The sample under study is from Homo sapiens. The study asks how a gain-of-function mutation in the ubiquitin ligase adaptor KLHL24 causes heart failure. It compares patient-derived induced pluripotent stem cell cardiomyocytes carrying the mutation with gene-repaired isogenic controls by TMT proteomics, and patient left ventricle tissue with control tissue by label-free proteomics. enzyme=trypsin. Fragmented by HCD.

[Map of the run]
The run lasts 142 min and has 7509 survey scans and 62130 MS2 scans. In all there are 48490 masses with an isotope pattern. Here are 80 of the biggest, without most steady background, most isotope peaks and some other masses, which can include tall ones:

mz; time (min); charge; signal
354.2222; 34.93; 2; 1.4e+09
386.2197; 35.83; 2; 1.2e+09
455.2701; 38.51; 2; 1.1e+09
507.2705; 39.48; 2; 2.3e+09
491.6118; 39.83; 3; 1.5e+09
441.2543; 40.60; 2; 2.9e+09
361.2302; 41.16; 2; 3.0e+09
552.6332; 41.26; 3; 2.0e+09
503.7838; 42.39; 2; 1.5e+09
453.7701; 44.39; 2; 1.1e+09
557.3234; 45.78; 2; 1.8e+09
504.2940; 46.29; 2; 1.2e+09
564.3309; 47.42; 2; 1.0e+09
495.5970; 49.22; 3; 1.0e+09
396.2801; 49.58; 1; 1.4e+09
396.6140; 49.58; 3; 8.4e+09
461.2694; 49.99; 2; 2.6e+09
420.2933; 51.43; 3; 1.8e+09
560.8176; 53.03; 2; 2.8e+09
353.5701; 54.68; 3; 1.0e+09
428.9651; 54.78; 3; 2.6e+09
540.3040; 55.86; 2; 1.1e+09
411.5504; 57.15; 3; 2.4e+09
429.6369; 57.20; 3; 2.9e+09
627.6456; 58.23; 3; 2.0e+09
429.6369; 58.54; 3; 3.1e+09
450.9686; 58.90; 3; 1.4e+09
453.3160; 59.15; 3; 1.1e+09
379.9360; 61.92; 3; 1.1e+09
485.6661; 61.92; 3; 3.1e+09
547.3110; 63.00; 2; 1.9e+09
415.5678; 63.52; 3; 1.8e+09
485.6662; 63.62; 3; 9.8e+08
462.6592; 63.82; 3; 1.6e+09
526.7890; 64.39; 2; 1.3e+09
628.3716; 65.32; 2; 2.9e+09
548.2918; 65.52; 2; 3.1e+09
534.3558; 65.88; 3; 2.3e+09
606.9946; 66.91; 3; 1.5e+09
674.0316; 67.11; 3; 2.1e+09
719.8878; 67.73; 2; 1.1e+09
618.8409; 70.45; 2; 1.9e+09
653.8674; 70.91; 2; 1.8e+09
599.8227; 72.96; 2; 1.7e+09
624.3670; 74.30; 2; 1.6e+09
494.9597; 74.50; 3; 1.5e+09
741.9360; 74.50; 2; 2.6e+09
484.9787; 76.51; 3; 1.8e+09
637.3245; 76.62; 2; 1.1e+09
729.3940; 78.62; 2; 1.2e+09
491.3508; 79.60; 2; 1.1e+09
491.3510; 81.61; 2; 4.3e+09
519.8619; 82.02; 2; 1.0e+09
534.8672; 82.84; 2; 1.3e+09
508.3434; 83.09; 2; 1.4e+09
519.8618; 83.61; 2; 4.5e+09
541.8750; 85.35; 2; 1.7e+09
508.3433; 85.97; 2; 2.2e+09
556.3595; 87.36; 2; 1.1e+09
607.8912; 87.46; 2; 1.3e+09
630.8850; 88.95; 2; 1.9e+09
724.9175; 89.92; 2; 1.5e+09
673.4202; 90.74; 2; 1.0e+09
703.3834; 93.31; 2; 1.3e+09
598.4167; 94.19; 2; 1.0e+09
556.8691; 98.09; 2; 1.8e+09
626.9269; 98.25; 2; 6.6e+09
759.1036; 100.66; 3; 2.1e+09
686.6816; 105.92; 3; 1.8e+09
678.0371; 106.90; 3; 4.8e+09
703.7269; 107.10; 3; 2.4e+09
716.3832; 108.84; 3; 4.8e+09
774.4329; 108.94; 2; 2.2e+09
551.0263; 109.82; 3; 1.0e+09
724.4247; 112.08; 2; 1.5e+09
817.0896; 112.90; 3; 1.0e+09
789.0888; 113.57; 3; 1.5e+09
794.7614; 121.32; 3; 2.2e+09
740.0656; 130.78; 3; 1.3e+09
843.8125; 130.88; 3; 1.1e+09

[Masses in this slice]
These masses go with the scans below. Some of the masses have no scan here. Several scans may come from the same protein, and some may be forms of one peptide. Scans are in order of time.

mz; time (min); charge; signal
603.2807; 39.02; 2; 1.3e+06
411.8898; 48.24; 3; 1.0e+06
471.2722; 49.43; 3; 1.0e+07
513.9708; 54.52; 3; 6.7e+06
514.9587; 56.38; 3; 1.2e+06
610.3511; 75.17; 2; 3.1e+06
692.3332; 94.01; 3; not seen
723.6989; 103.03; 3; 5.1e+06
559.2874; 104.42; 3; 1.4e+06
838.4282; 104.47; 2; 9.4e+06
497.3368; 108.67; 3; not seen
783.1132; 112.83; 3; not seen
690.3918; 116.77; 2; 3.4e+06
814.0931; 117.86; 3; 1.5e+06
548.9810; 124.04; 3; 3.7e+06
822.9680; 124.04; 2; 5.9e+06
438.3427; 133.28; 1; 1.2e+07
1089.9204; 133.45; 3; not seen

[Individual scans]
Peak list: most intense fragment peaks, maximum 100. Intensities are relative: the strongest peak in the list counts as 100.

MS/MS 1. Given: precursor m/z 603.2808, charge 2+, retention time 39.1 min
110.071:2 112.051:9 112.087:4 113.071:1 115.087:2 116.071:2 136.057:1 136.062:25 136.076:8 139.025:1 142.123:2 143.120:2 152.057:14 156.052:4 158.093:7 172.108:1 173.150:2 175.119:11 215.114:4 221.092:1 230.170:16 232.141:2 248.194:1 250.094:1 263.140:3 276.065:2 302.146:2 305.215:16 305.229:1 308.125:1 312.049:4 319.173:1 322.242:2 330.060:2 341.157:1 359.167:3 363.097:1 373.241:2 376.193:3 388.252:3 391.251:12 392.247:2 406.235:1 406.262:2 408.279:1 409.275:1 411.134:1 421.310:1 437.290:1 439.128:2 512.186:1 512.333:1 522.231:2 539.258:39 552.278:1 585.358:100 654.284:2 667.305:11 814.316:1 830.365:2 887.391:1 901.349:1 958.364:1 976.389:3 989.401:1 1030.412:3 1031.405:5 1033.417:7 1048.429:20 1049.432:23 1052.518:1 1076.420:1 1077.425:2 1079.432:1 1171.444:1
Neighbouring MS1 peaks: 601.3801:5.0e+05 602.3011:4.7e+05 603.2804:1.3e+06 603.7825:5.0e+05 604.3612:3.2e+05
Shortlist:
1) (+304.21)-SC(+57.02)DYGSGR | 0.99
Labelled peaks:
175.119  y1
232.141  y2
319.173  y3
376.193  y4
539.258  y5
654.284  y6
814.316  y7
392.247  b1
552.278  b2
667.305  b3
830.365  b4
887.391  b5
158.093  y1-NH3
215.114  y2-NH3
302.146  y3-NH3
359.167  y4-NH3
522.231  y5-NH3
308.125  internal YGS
439.128  internal C(+57.02)DY
112.087  Imm-R-NH3
136.076  Imm-Y
305.215  intact tag

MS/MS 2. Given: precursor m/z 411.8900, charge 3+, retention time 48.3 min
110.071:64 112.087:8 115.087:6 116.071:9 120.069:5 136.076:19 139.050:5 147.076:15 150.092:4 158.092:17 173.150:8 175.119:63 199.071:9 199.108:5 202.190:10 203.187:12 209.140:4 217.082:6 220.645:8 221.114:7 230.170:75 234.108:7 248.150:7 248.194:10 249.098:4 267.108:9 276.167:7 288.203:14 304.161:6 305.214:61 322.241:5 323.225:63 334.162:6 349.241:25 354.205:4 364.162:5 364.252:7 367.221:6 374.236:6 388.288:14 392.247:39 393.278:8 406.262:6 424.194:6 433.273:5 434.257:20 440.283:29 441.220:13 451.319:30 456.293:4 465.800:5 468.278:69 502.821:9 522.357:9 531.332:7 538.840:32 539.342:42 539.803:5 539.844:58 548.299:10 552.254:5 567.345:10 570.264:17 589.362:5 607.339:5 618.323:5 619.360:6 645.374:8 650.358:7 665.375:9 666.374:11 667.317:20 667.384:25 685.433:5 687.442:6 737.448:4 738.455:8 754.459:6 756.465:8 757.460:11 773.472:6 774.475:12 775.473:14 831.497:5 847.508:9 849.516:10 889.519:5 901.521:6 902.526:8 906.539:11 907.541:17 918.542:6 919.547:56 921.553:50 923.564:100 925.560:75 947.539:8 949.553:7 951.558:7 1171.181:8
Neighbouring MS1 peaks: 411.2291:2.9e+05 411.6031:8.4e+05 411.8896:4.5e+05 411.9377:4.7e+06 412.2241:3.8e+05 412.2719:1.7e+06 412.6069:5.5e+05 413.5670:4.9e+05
Shortlist:
1) (+304.21)-YVPEHER | 0.99
Labelled peaks:
175.119  y1
304.161  y2
441.220  y3
221.114  y3^2+
570.264  y4
667.317  y5
334.162  y5^2+
468.278  b1
567.345  b2
158.092  y1-NH3
424.194  y3-NH3
552.254  y4-H2O
440.283  a1
364.162  internal PEH
110.071  Imm-H
112.087  Imm-R-NH3
136.076  Imm-Y
305.214  intact tag

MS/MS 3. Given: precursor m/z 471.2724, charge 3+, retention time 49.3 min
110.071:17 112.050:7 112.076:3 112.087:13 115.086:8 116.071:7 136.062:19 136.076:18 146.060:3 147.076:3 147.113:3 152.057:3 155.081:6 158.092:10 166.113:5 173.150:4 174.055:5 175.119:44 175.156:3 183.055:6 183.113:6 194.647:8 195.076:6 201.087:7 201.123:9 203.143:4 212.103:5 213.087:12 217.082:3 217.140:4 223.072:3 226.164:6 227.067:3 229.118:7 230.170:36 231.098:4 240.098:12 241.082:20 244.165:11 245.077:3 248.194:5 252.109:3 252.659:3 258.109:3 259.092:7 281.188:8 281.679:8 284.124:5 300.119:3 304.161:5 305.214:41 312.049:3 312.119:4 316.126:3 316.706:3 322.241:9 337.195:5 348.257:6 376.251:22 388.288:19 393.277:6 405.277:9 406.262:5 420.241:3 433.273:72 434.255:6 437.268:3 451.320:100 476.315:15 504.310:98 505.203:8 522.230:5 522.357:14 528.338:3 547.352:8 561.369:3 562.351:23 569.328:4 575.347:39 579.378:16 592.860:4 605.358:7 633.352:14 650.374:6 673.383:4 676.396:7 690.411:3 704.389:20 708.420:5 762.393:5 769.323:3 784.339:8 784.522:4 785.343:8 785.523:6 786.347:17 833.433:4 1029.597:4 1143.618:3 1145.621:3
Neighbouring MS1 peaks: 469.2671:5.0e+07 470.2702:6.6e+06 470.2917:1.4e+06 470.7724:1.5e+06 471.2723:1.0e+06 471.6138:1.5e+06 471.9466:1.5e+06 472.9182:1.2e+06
Shortlist:
1) (+304.21)-QAAEEQK(+304.21) | 0.99
Labelled peaks:
451.320  y1
226.164  y1^2+
579.378  y2
708.420  y3
433.273  b1
504.310  b2
575.347  b3
704.389  b4
833.433  b5
561.369  y2-H2O
562.351  y2-NH3
281.679  y2-NH3^2+
690.411  y3-H2O
405.277  a1
476.315  a2
547.352  a3
676.396  a4
305.214  intact tag

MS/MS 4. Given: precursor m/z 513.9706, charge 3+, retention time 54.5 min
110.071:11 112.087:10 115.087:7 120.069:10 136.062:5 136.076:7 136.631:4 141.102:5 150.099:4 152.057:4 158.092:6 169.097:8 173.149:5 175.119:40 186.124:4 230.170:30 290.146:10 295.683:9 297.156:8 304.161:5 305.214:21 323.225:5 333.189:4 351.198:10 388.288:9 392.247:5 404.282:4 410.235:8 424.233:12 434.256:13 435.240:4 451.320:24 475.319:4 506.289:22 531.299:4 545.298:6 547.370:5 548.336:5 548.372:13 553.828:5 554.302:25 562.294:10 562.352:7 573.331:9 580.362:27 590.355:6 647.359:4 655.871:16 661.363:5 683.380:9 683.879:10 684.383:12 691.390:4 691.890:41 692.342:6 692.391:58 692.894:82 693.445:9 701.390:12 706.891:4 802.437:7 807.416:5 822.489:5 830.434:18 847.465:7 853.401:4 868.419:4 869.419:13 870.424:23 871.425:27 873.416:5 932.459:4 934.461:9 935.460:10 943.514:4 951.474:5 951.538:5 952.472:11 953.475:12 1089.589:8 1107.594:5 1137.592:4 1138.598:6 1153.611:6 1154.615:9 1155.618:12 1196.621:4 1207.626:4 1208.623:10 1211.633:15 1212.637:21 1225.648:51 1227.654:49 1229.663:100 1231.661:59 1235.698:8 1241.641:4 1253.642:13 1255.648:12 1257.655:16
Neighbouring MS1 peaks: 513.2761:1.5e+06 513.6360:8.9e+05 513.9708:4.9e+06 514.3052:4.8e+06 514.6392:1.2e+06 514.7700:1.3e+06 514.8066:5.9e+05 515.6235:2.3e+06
Shortlist:
1) (+304.21)-ERQELEK(+304.21) | 0.45
2) (+304.21)-ERQEIEK(+304.21) | 0.45
Labelled peaks (first sequence):
451.320  y1
580.362  y2
693.445  y3
822.489  y4
553.828  y6^2+
434.256  b1
590.355  b2
295.683  b2^2+
847.465  b4
424.233  b4^2+
1089.589  b6
545.298  b6^2+
562.352  y2-H2O
573.331  b2-NH3
701.390  b3-NH3
351.198  b3-NH3^2+
830.434  b4-NH3
943.514  b5-NH3
112.087  Imm-R-NH3
305.214  intact tag

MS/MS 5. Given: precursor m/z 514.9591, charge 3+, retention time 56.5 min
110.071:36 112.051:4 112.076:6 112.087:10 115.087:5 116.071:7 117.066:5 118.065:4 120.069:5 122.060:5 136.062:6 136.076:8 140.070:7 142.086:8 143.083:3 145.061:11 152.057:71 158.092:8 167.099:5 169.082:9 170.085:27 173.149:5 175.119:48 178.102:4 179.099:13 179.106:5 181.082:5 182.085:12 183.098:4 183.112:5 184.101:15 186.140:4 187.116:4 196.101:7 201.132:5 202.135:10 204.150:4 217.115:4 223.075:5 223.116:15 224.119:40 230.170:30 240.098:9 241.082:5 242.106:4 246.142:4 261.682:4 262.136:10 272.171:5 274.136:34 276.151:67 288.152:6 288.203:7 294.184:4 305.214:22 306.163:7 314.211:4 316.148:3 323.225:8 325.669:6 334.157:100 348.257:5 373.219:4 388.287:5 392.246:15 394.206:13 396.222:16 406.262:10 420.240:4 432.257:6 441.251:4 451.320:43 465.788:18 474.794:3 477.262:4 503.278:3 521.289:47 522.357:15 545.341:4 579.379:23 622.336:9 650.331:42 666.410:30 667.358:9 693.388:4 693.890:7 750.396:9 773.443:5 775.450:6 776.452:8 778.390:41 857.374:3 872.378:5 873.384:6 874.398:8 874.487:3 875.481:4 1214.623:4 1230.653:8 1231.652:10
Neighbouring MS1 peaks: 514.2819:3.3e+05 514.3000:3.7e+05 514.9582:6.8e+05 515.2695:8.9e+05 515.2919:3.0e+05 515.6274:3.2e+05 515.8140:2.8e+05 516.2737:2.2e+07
Shortlist:
1) (+304.21)-SEEQVSGAK(+304.21) | 0.99
Labelled peaks:
451.320  y1
522.357  y2
261.682  y2^2+
579.379  y3
666.410  y4
392.246  b1
521.289  b2
650.331  b3
778.390  b4
503.278  b2-H2O
622.336  a3
750.396  a4
305.214  intact tag

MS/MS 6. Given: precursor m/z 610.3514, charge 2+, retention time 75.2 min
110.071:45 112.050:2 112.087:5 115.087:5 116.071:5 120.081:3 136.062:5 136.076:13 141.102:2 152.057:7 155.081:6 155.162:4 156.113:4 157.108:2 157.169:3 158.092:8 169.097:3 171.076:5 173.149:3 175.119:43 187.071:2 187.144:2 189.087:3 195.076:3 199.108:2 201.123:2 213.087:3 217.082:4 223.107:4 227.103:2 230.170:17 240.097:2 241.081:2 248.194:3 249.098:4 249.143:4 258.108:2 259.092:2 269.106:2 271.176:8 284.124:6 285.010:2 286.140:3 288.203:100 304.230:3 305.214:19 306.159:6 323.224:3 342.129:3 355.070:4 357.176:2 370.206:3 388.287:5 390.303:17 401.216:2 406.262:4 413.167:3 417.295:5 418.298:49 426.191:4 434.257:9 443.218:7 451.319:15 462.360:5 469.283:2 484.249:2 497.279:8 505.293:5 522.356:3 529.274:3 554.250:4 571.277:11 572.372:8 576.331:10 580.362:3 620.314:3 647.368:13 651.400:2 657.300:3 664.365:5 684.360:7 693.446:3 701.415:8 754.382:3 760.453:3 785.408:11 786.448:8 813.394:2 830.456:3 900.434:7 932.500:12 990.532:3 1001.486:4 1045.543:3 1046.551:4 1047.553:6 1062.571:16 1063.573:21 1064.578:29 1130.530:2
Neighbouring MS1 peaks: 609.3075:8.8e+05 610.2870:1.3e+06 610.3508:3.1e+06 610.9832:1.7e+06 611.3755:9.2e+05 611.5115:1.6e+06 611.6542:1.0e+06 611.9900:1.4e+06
Shortlist:
1) (+304.21)-EAAALGDIR | 0.75
2) (+304.21)-EAAAAVDIR | 0.10
Labelled peaks (first sequence):
175.119  y1
288.203  y2
786.448  y8
434.257  b1
505.293  b2
576.331  b3
647.368  b4
760.453  b5
932.500  b7
157.108  y1-H2O
158.092  y1-NH3
271.176  y2-NH3
406.262  a1
286.140  internal LGD
357.176  internal ALGD
112.087  Imm-R-NH3
305.214  intact tag
Probable co-eluting peptide: (+304.21)-IPGEETDTIQHMR, charge 3, m/z 610.98; its peaks: y2 306.159, y3 443.218, y4 571.277, b3 572.372, y5 684.360, b4 701.415, y6 785.408, b5 830.456, y7 900.434, y8 1001.486, y9 1130.530

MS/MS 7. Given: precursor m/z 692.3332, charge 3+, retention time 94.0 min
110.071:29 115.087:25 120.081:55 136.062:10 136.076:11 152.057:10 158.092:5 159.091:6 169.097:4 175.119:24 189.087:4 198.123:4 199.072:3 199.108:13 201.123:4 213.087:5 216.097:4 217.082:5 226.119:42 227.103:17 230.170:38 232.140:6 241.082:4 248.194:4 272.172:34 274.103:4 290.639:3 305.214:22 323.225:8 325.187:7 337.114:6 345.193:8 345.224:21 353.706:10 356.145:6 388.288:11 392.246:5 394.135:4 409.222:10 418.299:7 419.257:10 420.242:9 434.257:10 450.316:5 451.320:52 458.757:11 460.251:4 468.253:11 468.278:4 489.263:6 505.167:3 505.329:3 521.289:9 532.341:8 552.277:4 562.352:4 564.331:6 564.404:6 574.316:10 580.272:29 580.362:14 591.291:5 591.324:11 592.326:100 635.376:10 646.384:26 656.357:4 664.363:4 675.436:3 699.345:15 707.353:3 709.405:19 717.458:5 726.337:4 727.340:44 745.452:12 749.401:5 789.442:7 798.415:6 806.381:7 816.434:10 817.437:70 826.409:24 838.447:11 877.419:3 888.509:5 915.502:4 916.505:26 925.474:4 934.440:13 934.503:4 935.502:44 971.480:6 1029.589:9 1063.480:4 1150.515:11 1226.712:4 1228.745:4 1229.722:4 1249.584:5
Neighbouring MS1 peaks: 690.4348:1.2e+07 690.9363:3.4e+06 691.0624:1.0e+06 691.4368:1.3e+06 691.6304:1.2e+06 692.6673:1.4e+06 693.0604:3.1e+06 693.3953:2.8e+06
Shortlist:
1) (+304.21)-DC(+57.02)FVVSEGANTMDIGR | 0.99
Labelled peaks:
175.119  y1
232.140  y2
345.224  y3
460.251  y4
591.291  y5
806.381  y7
877.419  y8
934.440  y9
1063.480  y10
1150.515  y11
1249.584  y12
420.242  b1
580.272  b2
727.340  b3
826.409  b4
925.474  b5
158.092  y1-NH3
392.246  a1
552.277  a2
699.345  a3
798.415  a4
274.103  internal SEG
120.081  Imm-F
305.214  intact tag
Probable co-eluting peptide: (+304.21)-ESAPQVLLPEEEK(+304.21), charge 3, m/z 693.06; its peaks: y1 451.320, b2 521.289, y2 580.362, b3 592.326, y3 709.405, b5 817.437, y4 838.447, b6 916.505, y5 935.502, b7 1029.589

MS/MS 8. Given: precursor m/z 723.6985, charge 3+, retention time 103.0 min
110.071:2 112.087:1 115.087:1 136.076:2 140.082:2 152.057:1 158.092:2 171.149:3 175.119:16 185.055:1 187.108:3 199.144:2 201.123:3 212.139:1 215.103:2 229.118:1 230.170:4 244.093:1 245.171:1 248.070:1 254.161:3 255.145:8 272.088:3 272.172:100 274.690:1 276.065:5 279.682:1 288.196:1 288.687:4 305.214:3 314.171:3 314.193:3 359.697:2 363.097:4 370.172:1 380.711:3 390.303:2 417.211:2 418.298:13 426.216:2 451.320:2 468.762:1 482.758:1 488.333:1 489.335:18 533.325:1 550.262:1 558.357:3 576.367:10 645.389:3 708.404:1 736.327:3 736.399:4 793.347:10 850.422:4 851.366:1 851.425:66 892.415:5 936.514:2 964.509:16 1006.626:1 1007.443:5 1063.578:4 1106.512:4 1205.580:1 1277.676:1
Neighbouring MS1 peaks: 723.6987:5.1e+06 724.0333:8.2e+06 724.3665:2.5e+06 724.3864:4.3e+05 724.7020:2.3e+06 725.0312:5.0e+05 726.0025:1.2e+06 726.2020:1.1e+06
Shortlist:
1) (+304.21)-LASC(+57.02)DIVVDVGGEYDPR | 0.99
Labelled peaks:
175.119  y1
272.172  y2
550.262  y4
736.327  y6
793.347  y7
892.415  y8
1007.443  y9
1106.512  y10
1205.580  y11
418.298  b1
489.335  b2
576.367  b3
736.399  b4
851.425  b5
964.509  b6
1063.578  b7
1277.676  b9
158.092  y1-NH3
254.161  y2-H2O
255.145  y2-NH3
370.172  y3-NH3
558.357  b3-H2O
390.303  a1
708.404  a4
936.514  a6
171.149  internal VV-CO
187.108  internal VD-CO
199.144  internal VV
201.123  internal DI-CO
215.103  internal VD
229.118  internal DI
244.093  internal GGE
248.070  internal SC(+57.02)
276.065  internal C(+57.02)D
314.171  internal VVD
363.097  internal SC(+57.02)D
112.087  Imm-R-NH3
136.076  Imm-Y
305.214  intact tag

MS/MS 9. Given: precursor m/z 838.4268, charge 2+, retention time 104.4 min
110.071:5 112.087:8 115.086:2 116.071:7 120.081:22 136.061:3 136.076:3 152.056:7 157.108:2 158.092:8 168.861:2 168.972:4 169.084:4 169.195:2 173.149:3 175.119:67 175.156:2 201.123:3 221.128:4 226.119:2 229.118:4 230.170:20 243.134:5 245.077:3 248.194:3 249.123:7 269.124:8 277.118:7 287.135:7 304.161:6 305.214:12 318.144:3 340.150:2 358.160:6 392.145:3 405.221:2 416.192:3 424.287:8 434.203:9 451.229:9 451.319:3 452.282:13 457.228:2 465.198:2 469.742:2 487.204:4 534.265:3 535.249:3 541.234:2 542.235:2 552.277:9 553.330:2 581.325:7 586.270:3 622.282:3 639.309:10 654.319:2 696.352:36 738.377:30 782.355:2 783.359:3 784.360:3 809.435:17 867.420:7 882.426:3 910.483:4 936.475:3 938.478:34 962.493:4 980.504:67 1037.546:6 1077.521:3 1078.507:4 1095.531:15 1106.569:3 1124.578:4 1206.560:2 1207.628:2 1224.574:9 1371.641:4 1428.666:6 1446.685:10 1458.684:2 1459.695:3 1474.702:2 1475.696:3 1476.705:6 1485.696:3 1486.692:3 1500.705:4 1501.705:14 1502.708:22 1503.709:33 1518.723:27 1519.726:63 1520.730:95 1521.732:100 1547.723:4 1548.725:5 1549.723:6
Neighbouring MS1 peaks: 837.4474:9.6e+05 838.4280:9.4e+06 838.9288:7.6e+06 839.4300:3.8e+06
Shortlist:
1) (+304.21)-FEDLEVSTFER | 0.99
Labelled peaks:
175.119  y1
304.161  y2
451.229  y3
552.277  y4
639.309  y5
738.377  y6
867.420  y7
980.504  y8
1095.531  y9
1224.574  y10
452.282  b1
581.325  b2
696.352  b3
809.435  b4
938.478  b5
1037.546  b6
1124.578  b7
157.108  y1-H2O
158.092  y1-NH3
287.135  y2-NH3
434.203  y3-NH3
534.265  y4-H2O
535.249  y4-NH3
622.282  y5-NH3
962.493  y8-H2O
1077.521  y9-H2O
1078.507  y9-NH3
1206.560  y10-H2O
1106.569  b7-H2O
424.287  a1
553.330  a2
910.483  a5
201.123  internal DL-CO
221.128  internal TF-CO
229.118  internal DL
243.134  internal LE
245.077  internal ED
249.123  internal TF
277.118  internal FE
340.150  internal EDL-H2O
358.160  internal EDL
457.228  internal DLEV
465.198  internal STFE
487.204  internal EDLE
112.087  Imm-R-NH3
120.081  Imm-F
305.214  intact tag

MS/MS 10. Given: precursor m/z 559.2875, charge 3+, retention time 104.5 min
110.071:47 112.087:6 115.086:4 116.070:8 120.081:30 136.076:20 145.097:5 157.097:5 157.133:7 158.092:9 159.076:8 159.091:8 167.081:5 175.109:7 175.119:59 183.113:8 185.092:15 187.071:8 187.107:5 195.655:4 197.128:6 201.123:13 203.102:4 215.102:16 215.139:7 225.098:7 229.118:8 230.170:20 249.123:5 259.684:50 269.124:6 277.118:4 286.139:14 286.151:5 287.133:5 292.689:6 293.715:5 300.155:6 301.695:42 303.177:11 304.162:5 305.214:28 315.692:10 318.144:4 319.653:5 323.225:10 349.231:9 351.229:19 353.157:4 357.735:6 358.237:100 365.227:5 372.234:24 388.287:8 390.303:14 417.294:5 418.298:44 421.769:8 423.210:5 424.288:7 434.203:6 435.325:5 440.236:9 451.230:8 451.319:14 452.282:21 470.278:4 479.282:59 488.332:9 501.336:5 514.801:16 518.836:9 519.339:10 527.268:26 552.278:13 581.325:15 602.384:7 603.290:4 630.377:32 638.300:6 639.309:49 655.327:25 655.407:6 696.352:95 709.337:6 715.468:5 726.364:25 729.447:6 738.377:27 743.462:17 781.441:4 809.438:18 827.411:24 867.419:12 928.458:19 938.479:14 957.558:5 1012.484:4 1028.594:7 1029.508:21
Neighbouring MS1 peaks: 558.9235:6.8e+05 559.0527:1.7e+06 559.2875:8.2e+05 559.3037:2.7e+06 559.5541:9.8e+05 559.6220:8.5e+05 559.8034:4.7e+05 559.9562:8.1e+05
The same neutral mass as scan 9, in a different charge state and at about the same time. The peaks in common include scan 9's b5, y1, y2, y3, y4, y5, y6 and y7.
Shortlist:
1) (+304.21)-FEDLEVSTFER | 0.99
Labelled peaks:
175.119  y1
304.162  y2
451.230  y3
552.278  y4
639.309  y5
738.377  y6
867.419  y7
452.282  b1
581.325  b2
696.352  b3
809.438  b4
938.479  b5
158.092  y1-NH3
286.151  y2-H2O
287.133  y2-NH3
434.203  y3-NH3
424.288  a1
781.441  a4
112.087  Imm-R-NH3
120.081  Imm-F
305.214  intact tag

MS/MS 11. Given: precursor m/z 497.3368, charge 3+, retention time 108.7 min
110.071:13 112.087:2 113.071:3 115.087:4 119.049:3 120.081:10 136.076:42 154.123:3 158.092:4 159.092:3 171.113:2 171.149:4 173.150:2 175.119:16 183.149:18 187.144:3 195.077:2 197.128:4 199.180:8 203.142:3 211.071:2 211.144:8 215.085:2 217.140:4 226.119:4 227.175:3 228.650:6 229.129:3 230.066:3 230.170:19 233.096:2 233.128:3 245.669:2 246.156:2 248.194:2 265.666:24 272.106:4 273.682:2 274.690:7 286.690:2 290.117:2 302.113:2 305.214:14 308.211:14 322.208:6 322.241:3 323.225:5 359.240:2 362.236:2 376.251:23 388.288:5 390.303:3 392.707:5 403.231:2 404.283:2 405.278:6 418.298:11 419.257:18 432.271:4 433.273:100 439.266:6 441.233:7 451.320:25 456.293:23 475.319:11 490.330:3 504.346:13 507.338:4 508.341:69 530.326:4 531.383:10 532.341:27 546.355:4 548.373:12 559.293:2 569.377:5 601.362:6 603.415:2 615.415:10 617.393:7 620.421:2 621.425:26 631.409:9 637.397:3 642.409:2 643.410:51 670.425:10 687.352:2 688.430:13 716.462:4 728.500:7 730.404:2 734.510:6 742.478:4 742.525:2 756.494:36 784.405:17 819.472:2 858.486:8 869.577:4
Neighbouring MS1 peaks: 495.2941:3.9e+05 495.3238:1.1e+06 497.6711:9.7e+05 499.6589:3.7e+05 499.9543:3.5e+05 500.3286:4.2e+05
Shortlist:
1) (+304.21)-QPLLIIGK(+304.21) | 0.95
Labelled peaks:
451.320  y1
508.341  y2
621.425  y3
734.510  y4
433.273  b1
530.326  b2
643.410  b3
756.494  b4
869.577  b5
490.330  y2-H2O
603.415  y3-H2O
405.278  a1
615.415  a3
728.500  a4
305.214  intact tag

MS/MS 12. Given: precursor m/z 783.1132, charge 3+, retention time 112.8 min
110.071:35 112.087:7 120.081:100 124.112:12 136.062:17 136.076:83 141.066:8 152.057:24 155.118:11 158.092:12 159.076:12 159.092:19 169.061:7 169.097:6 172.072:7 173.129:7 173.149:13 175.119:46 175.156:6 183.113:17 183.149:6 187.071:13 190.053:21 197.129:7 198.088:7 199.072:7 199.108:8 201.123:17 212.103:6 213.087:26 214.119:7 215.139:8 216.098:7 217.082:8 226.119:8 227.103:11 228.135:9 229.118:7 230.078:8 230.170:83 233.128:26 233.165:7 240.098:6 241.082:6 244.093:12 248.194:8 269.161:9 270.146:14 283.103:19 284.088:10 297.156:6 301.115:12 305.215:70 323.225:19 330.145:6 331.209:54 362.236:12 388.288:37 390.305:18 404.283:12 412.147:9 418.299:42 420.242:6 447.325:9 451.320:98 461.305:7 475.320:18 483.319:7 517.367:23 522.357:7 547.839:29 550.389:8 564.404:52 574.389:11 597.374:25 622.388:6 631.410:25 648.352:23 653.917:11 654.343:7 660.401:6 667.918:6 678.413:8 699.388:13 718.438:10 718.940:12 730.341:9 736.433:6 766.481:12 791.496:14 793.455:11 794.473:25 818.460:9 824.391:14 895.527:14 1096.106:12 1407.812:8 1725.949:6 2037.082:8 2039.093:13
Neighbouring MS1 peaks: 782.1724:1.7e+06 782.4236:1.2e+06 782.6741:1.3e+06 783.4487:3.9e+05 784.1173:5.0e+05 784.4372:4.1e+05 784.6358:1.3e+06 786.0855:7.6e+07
Shortlist:
1) (+304.21)-GIFNGFSVTLK(+304.21)EDGVR | 0.80
Labelled peaks:
175.119  y1
331.209  y3
1407.812  y10
1725.949  y13
362.236  b1
475.320  b2
622.388  b3
736.433  b4
793.455  b5
158.092  y1-NH3
447.325  a2
112.087  Imm-R-NH3
120.081  Imm-F
305.215  intact tag

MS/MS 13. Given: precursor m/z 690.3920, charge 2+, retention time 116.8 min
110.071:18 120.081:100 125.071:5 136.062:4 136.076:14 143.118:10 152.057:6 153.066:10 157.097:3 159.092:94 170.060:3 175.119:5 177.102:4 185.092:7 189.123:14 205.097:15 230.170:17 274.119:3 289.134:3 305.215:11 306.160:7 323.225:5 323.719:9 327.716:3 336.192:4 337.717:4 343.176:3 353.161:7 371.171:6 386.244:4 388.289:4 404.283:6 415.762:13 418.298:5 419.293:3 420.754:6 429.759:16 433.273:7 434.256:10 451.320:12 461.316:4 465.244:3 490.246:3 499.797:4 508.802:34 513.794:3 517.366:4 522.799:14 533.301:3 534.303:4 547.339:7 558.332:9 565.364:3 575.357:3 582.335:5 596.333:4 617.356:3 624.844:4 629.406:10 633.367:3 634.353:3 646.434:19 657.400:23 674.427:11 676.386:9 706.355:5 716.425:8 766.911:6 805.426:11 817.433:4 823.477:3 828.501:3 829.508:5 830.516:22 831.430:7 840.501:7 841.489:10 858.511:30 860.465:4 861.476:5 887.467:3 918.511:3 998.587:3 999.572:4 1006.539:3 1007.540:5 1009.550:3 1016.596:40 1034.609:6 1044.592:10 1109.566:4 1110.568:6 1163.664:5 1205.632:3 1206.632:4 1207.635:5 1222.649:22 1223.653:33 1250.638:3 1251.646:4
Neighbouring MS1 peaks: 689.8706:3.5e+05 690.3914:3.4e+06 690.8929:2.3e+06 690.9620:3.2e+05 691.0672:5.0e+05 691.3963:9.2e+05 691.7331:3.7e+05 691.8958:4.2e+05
Shortlist:
1) (+304.21)-RGGVPSWFGL | 0.99
Labelled peaks:
189.123  y2
336.192  y3
706.355  y6
805.426  y7
461.316  b1
575.357  b3
674.427  b4
386.244  b5^2+
858.511  b6
429.759  b6^2+
1044.592  b7
522.799  b7^2+
596.333  b8^2+
624.844  b9^2+
558.332  b3-NH3
657.400  b4-NH3
840.501  b6-H2O
841.489  b6-NH3
420.754  b6-H2O^2+
513.794  b7-H2O^2+
646.434  a4
830.516  a6
1016.596  a7
353.161  internal PSW-H2O
371.171  internal PSW
120.081  Imm-F
159.092  Imm-W
305.215  intact tag

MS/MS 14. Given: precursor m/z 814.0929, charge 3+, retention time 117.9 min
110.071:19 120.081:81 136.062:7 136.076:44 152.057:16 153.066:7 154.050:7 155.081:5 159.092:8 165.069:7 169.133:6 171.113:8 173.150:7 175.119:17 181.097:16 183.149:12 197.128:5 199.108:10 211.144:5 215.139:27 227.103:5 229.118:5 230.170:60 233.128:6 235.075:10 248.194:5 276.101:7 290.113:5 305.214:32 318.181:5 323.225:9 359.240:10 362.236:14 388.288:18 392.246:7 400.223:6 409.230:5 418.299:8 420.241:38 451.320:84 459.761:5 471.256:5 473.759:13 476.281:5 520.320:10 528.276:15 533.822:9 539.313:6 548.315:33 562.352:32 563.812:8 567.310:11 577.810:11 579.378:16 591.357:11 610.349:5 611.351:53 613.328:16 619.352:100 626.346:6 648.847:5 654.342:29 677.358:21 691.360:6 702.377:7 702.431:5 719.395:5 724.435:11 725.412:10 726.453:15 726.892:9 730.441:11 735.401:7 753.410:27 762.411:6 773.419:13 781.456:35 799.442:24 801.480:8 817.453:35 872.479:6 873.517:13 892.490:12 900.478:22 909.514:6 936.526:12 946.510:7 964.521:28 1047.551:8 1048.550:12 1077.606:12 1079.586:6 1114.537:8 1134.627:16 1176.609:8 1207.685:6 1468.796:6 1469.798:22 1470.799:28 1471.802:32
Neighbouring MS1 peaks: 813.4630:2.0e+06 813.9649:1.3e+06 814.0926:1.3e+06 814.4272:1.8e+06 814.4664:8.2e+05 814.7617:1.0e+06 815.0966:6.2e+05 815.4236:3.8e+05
Shortlist:
1) (+304.21)-GWAPTFLGYSM(+15.99)QGLC(+57.02)K(+304.21) | 0.99
Labelled peaks:
451.320  y1
611.351  y2
724.435  y3
781.456  y4
909.514  y5
362.236  b1
548.315  b2
619.352  b3
817.453  b5
964.521  b6
1077.606  b7
1134.627  b8
892.490  y5-NH3
1079.586  y7-CH4SO
799.442  b5-H2O
946.510  b6-H2O
520.320  a2
591.357  a3
936.526  a6
318.181  internal FLG
120.081  Imm-F
136.076  Imm-Y
159.092  Imm-W
305.214  intact tag
Probable co-eluting peptide: (+304.21)-DFSVFFQK(+304.21), charge 2, m/z 813.46; its peaks: b2 567.310, y2 579.378, b3 654.342, b4 753.410, y4 873.517, b5 900.478, b6 1047.551

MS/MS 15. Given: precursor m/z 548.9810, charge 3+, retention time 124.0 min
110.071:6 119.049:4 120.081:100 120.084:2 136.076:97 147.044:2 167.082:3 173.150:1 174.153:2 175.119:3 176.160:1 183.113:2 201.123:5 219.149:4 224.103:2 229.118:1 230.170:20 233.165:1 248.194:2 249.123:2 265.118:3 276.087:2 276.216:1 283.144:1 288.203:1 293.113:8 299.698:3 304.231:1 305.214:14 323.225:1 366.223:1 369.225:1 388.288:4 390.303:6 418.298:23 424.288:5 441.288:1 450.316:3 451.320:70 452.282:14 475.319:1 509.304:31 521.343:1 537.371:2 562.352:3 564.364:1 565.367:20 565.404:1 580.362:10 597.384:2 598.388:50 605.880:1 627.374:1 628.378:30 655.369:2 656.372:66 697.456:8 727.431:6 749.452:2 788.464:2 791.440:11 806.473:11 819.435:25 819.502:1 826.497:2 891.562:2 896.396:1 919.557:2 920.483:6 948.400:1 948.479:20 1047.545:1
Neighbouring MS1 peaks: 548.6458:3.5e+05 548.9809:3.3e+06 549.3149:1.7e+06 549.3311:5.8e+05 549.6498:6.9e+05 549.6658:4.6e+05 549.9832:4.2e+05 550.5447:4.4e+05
Shortlist:
1) (+304.21)-FGFYEVFK(+304.21) | 0.99
Labelled peaks:
451.320  y1
598.388  y2
299.698  y2^2+
697.456  y3
826.497  y4
452.282  b1
509.304  b2
656.372  b3
819.435  b4
948.479  b5
1047.545  b6
424.288  a1
628.378  a3
791.440  a4
920.483  a5
201.123  internal EV-CO
229.118  internal EV
265.118  internal YE-CO
293.113  internal YE
120.081  Imm-F
136.076  Imm-Y
305.214  intact tag

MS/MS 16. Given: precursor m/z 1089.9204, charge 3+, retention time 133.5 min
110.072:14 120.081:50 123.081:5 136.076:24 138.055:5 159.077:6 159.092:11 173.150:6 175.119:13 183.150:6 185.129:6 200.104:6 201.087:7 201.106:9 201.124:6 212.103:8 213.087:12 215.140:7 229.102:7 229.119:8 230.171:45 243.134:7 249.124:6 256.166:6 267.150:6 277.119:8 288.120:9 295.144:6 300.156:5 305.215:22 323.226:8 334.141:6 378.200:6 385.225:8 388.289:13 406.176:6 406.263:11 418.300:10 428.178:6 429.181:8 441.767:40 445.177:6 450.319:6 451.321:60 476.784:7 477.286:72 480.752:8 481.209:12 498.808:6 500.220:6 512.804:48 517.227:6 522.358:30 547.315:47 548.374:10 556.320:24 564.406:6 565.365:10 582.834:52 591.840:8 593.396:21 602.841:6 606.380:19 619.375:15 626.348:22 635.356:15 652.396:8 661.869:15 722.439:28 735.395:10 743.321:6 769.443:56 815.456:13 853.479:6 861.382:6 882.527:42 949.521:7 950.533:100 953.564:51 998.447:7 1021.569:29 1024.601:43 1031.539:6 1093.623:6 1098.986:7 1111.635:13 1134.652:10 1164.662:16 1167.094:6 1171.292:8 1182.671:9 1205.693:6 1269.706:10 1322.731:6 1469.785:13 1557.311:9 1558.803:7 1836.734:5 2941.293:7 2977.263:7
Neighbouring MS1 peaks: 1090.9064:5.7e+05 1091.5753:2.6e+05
Shortlist:
1) (+304.21)-TSLYLAASASAEFFADIALAPMEAAK(+304.21) | 0.99
Labelled peaks:
451.321  y1
522.358  y2
593.396  y3
722.439  y4
853.479  y5
950.533  y6
1021.569  y7
1134.652  y8
1205.693  y9
406.263  b1
606.380  b3
769.443  b4
882.527  b5
953.564  b6
1024.601  b7
1111.635  b8
1182.671  b9
1269.706  b10
1469.785  b12
1093.623  b8-H2O
1164.662  b9-H2O
1322.731  b11-H2O
159.077  internal AS
185.129  internal LA
201.087  internal AE
201.106  internal PM-CO
201.124  internal SL
229.102  internal PM
229.119  internal DI
249.124  internal EF-CO
256.166  internal LAA
267.150  internal FF-CO
277.119  internal EF
288.120  internal SAE
295.144  internal FF
300.156  internal ADI
334.141  internal FAD
429.181  internal APME
481.209  internal FFAD
500.220  internal PMEAA
120.081  Imm-F
136.076  Imm-Y
305.215  intact tag

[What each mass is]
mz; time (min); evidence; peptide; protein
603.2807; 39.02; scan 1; (+304.21)-SC(+57.02)DYGSGR; SLC25A3
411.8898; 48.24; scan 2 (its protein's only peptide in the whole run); (+304.21)-YVPEHER; CENATAC (rests on one peptide)
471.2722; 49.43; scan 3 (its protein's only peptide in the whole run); (+304.21)-QAAEEQK(+304.21); COX14 (rests on one peptide)
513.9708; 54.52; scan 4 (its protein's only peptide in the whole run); (+304.21)-ERQELEK(+304.21) (I or L uncertain); TPX2 (or a close relative) (rests on one peptide)
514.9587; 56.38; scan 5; (+304.21)-SEEQVSGAK(+304.21); HACL1
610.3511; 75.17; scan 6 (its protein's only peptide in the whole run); (+304.21)-EAAALGDIR (uncertain); ANKRD40, if the peptide is right (rests on one peptide)
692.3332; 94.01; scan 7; (+304.21)-DC(+57.02)FVVSEGANTMDIGR; HACL1
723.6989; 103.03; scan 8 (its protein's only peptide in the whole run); (+304.21)-LASC(+57.02)DIVVDVGGEYDPR; MYG1 (rests on one peptide)
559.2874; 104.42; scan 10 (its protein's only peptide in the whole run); (+304.21)-FEDLEVSTFER; KDSR (rests on one peptide)
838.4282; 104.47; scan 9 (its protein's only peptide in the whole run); (+304.21)-FEDLEVSTFER; KDSR (rests on one peptide)
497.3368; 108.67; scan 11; (+304.21)-QPLLIIGK(+304.21); HACL1
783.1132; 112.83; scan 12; (+304.21)-GIFNGFSVTLK(+304.21)EDGVR (uncertain); SLC25A3, if the peptide is right
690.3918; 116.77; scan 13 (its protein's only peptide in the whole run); (+304.21)-RGGVPSWFGL; MRPL23 (rests on one peptide)
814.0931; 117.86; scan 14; (+304.21)-GWAPTFLGYSM(+15.99)QGLC(+57.02)K(+304.21); SLC25A3
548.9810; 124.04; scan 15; (+304.21)-FGFYEVFK(+304.21); SLC25A3
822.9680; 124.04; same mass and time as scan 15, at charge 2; (+304.21)-FGFYEVFK(+304.21); SLC25A3
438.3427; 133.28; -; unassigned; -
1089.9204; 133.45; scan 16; (+304.21)-TSLYLAASASAEFFADIALAPMEAAK(+304.21); SLC25A3

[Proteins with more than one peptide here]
- Scans 1, 14, 15 and 16: 4 peptides of Solute carrier family 25 member 3 (SLC25A3, Q00325). These scans cover residues 56-63, 122-145 and 162-187 of its 362 residues. Scan 12 may belong here too.
- Scans 5, 7 and 11: 3 peptides of 2-hydroxyacyl-CoA lyase 1 (HACL1, Q9UJ83). These scans cover residues 10-18, 215-222 and 391-406 of its 578 residues.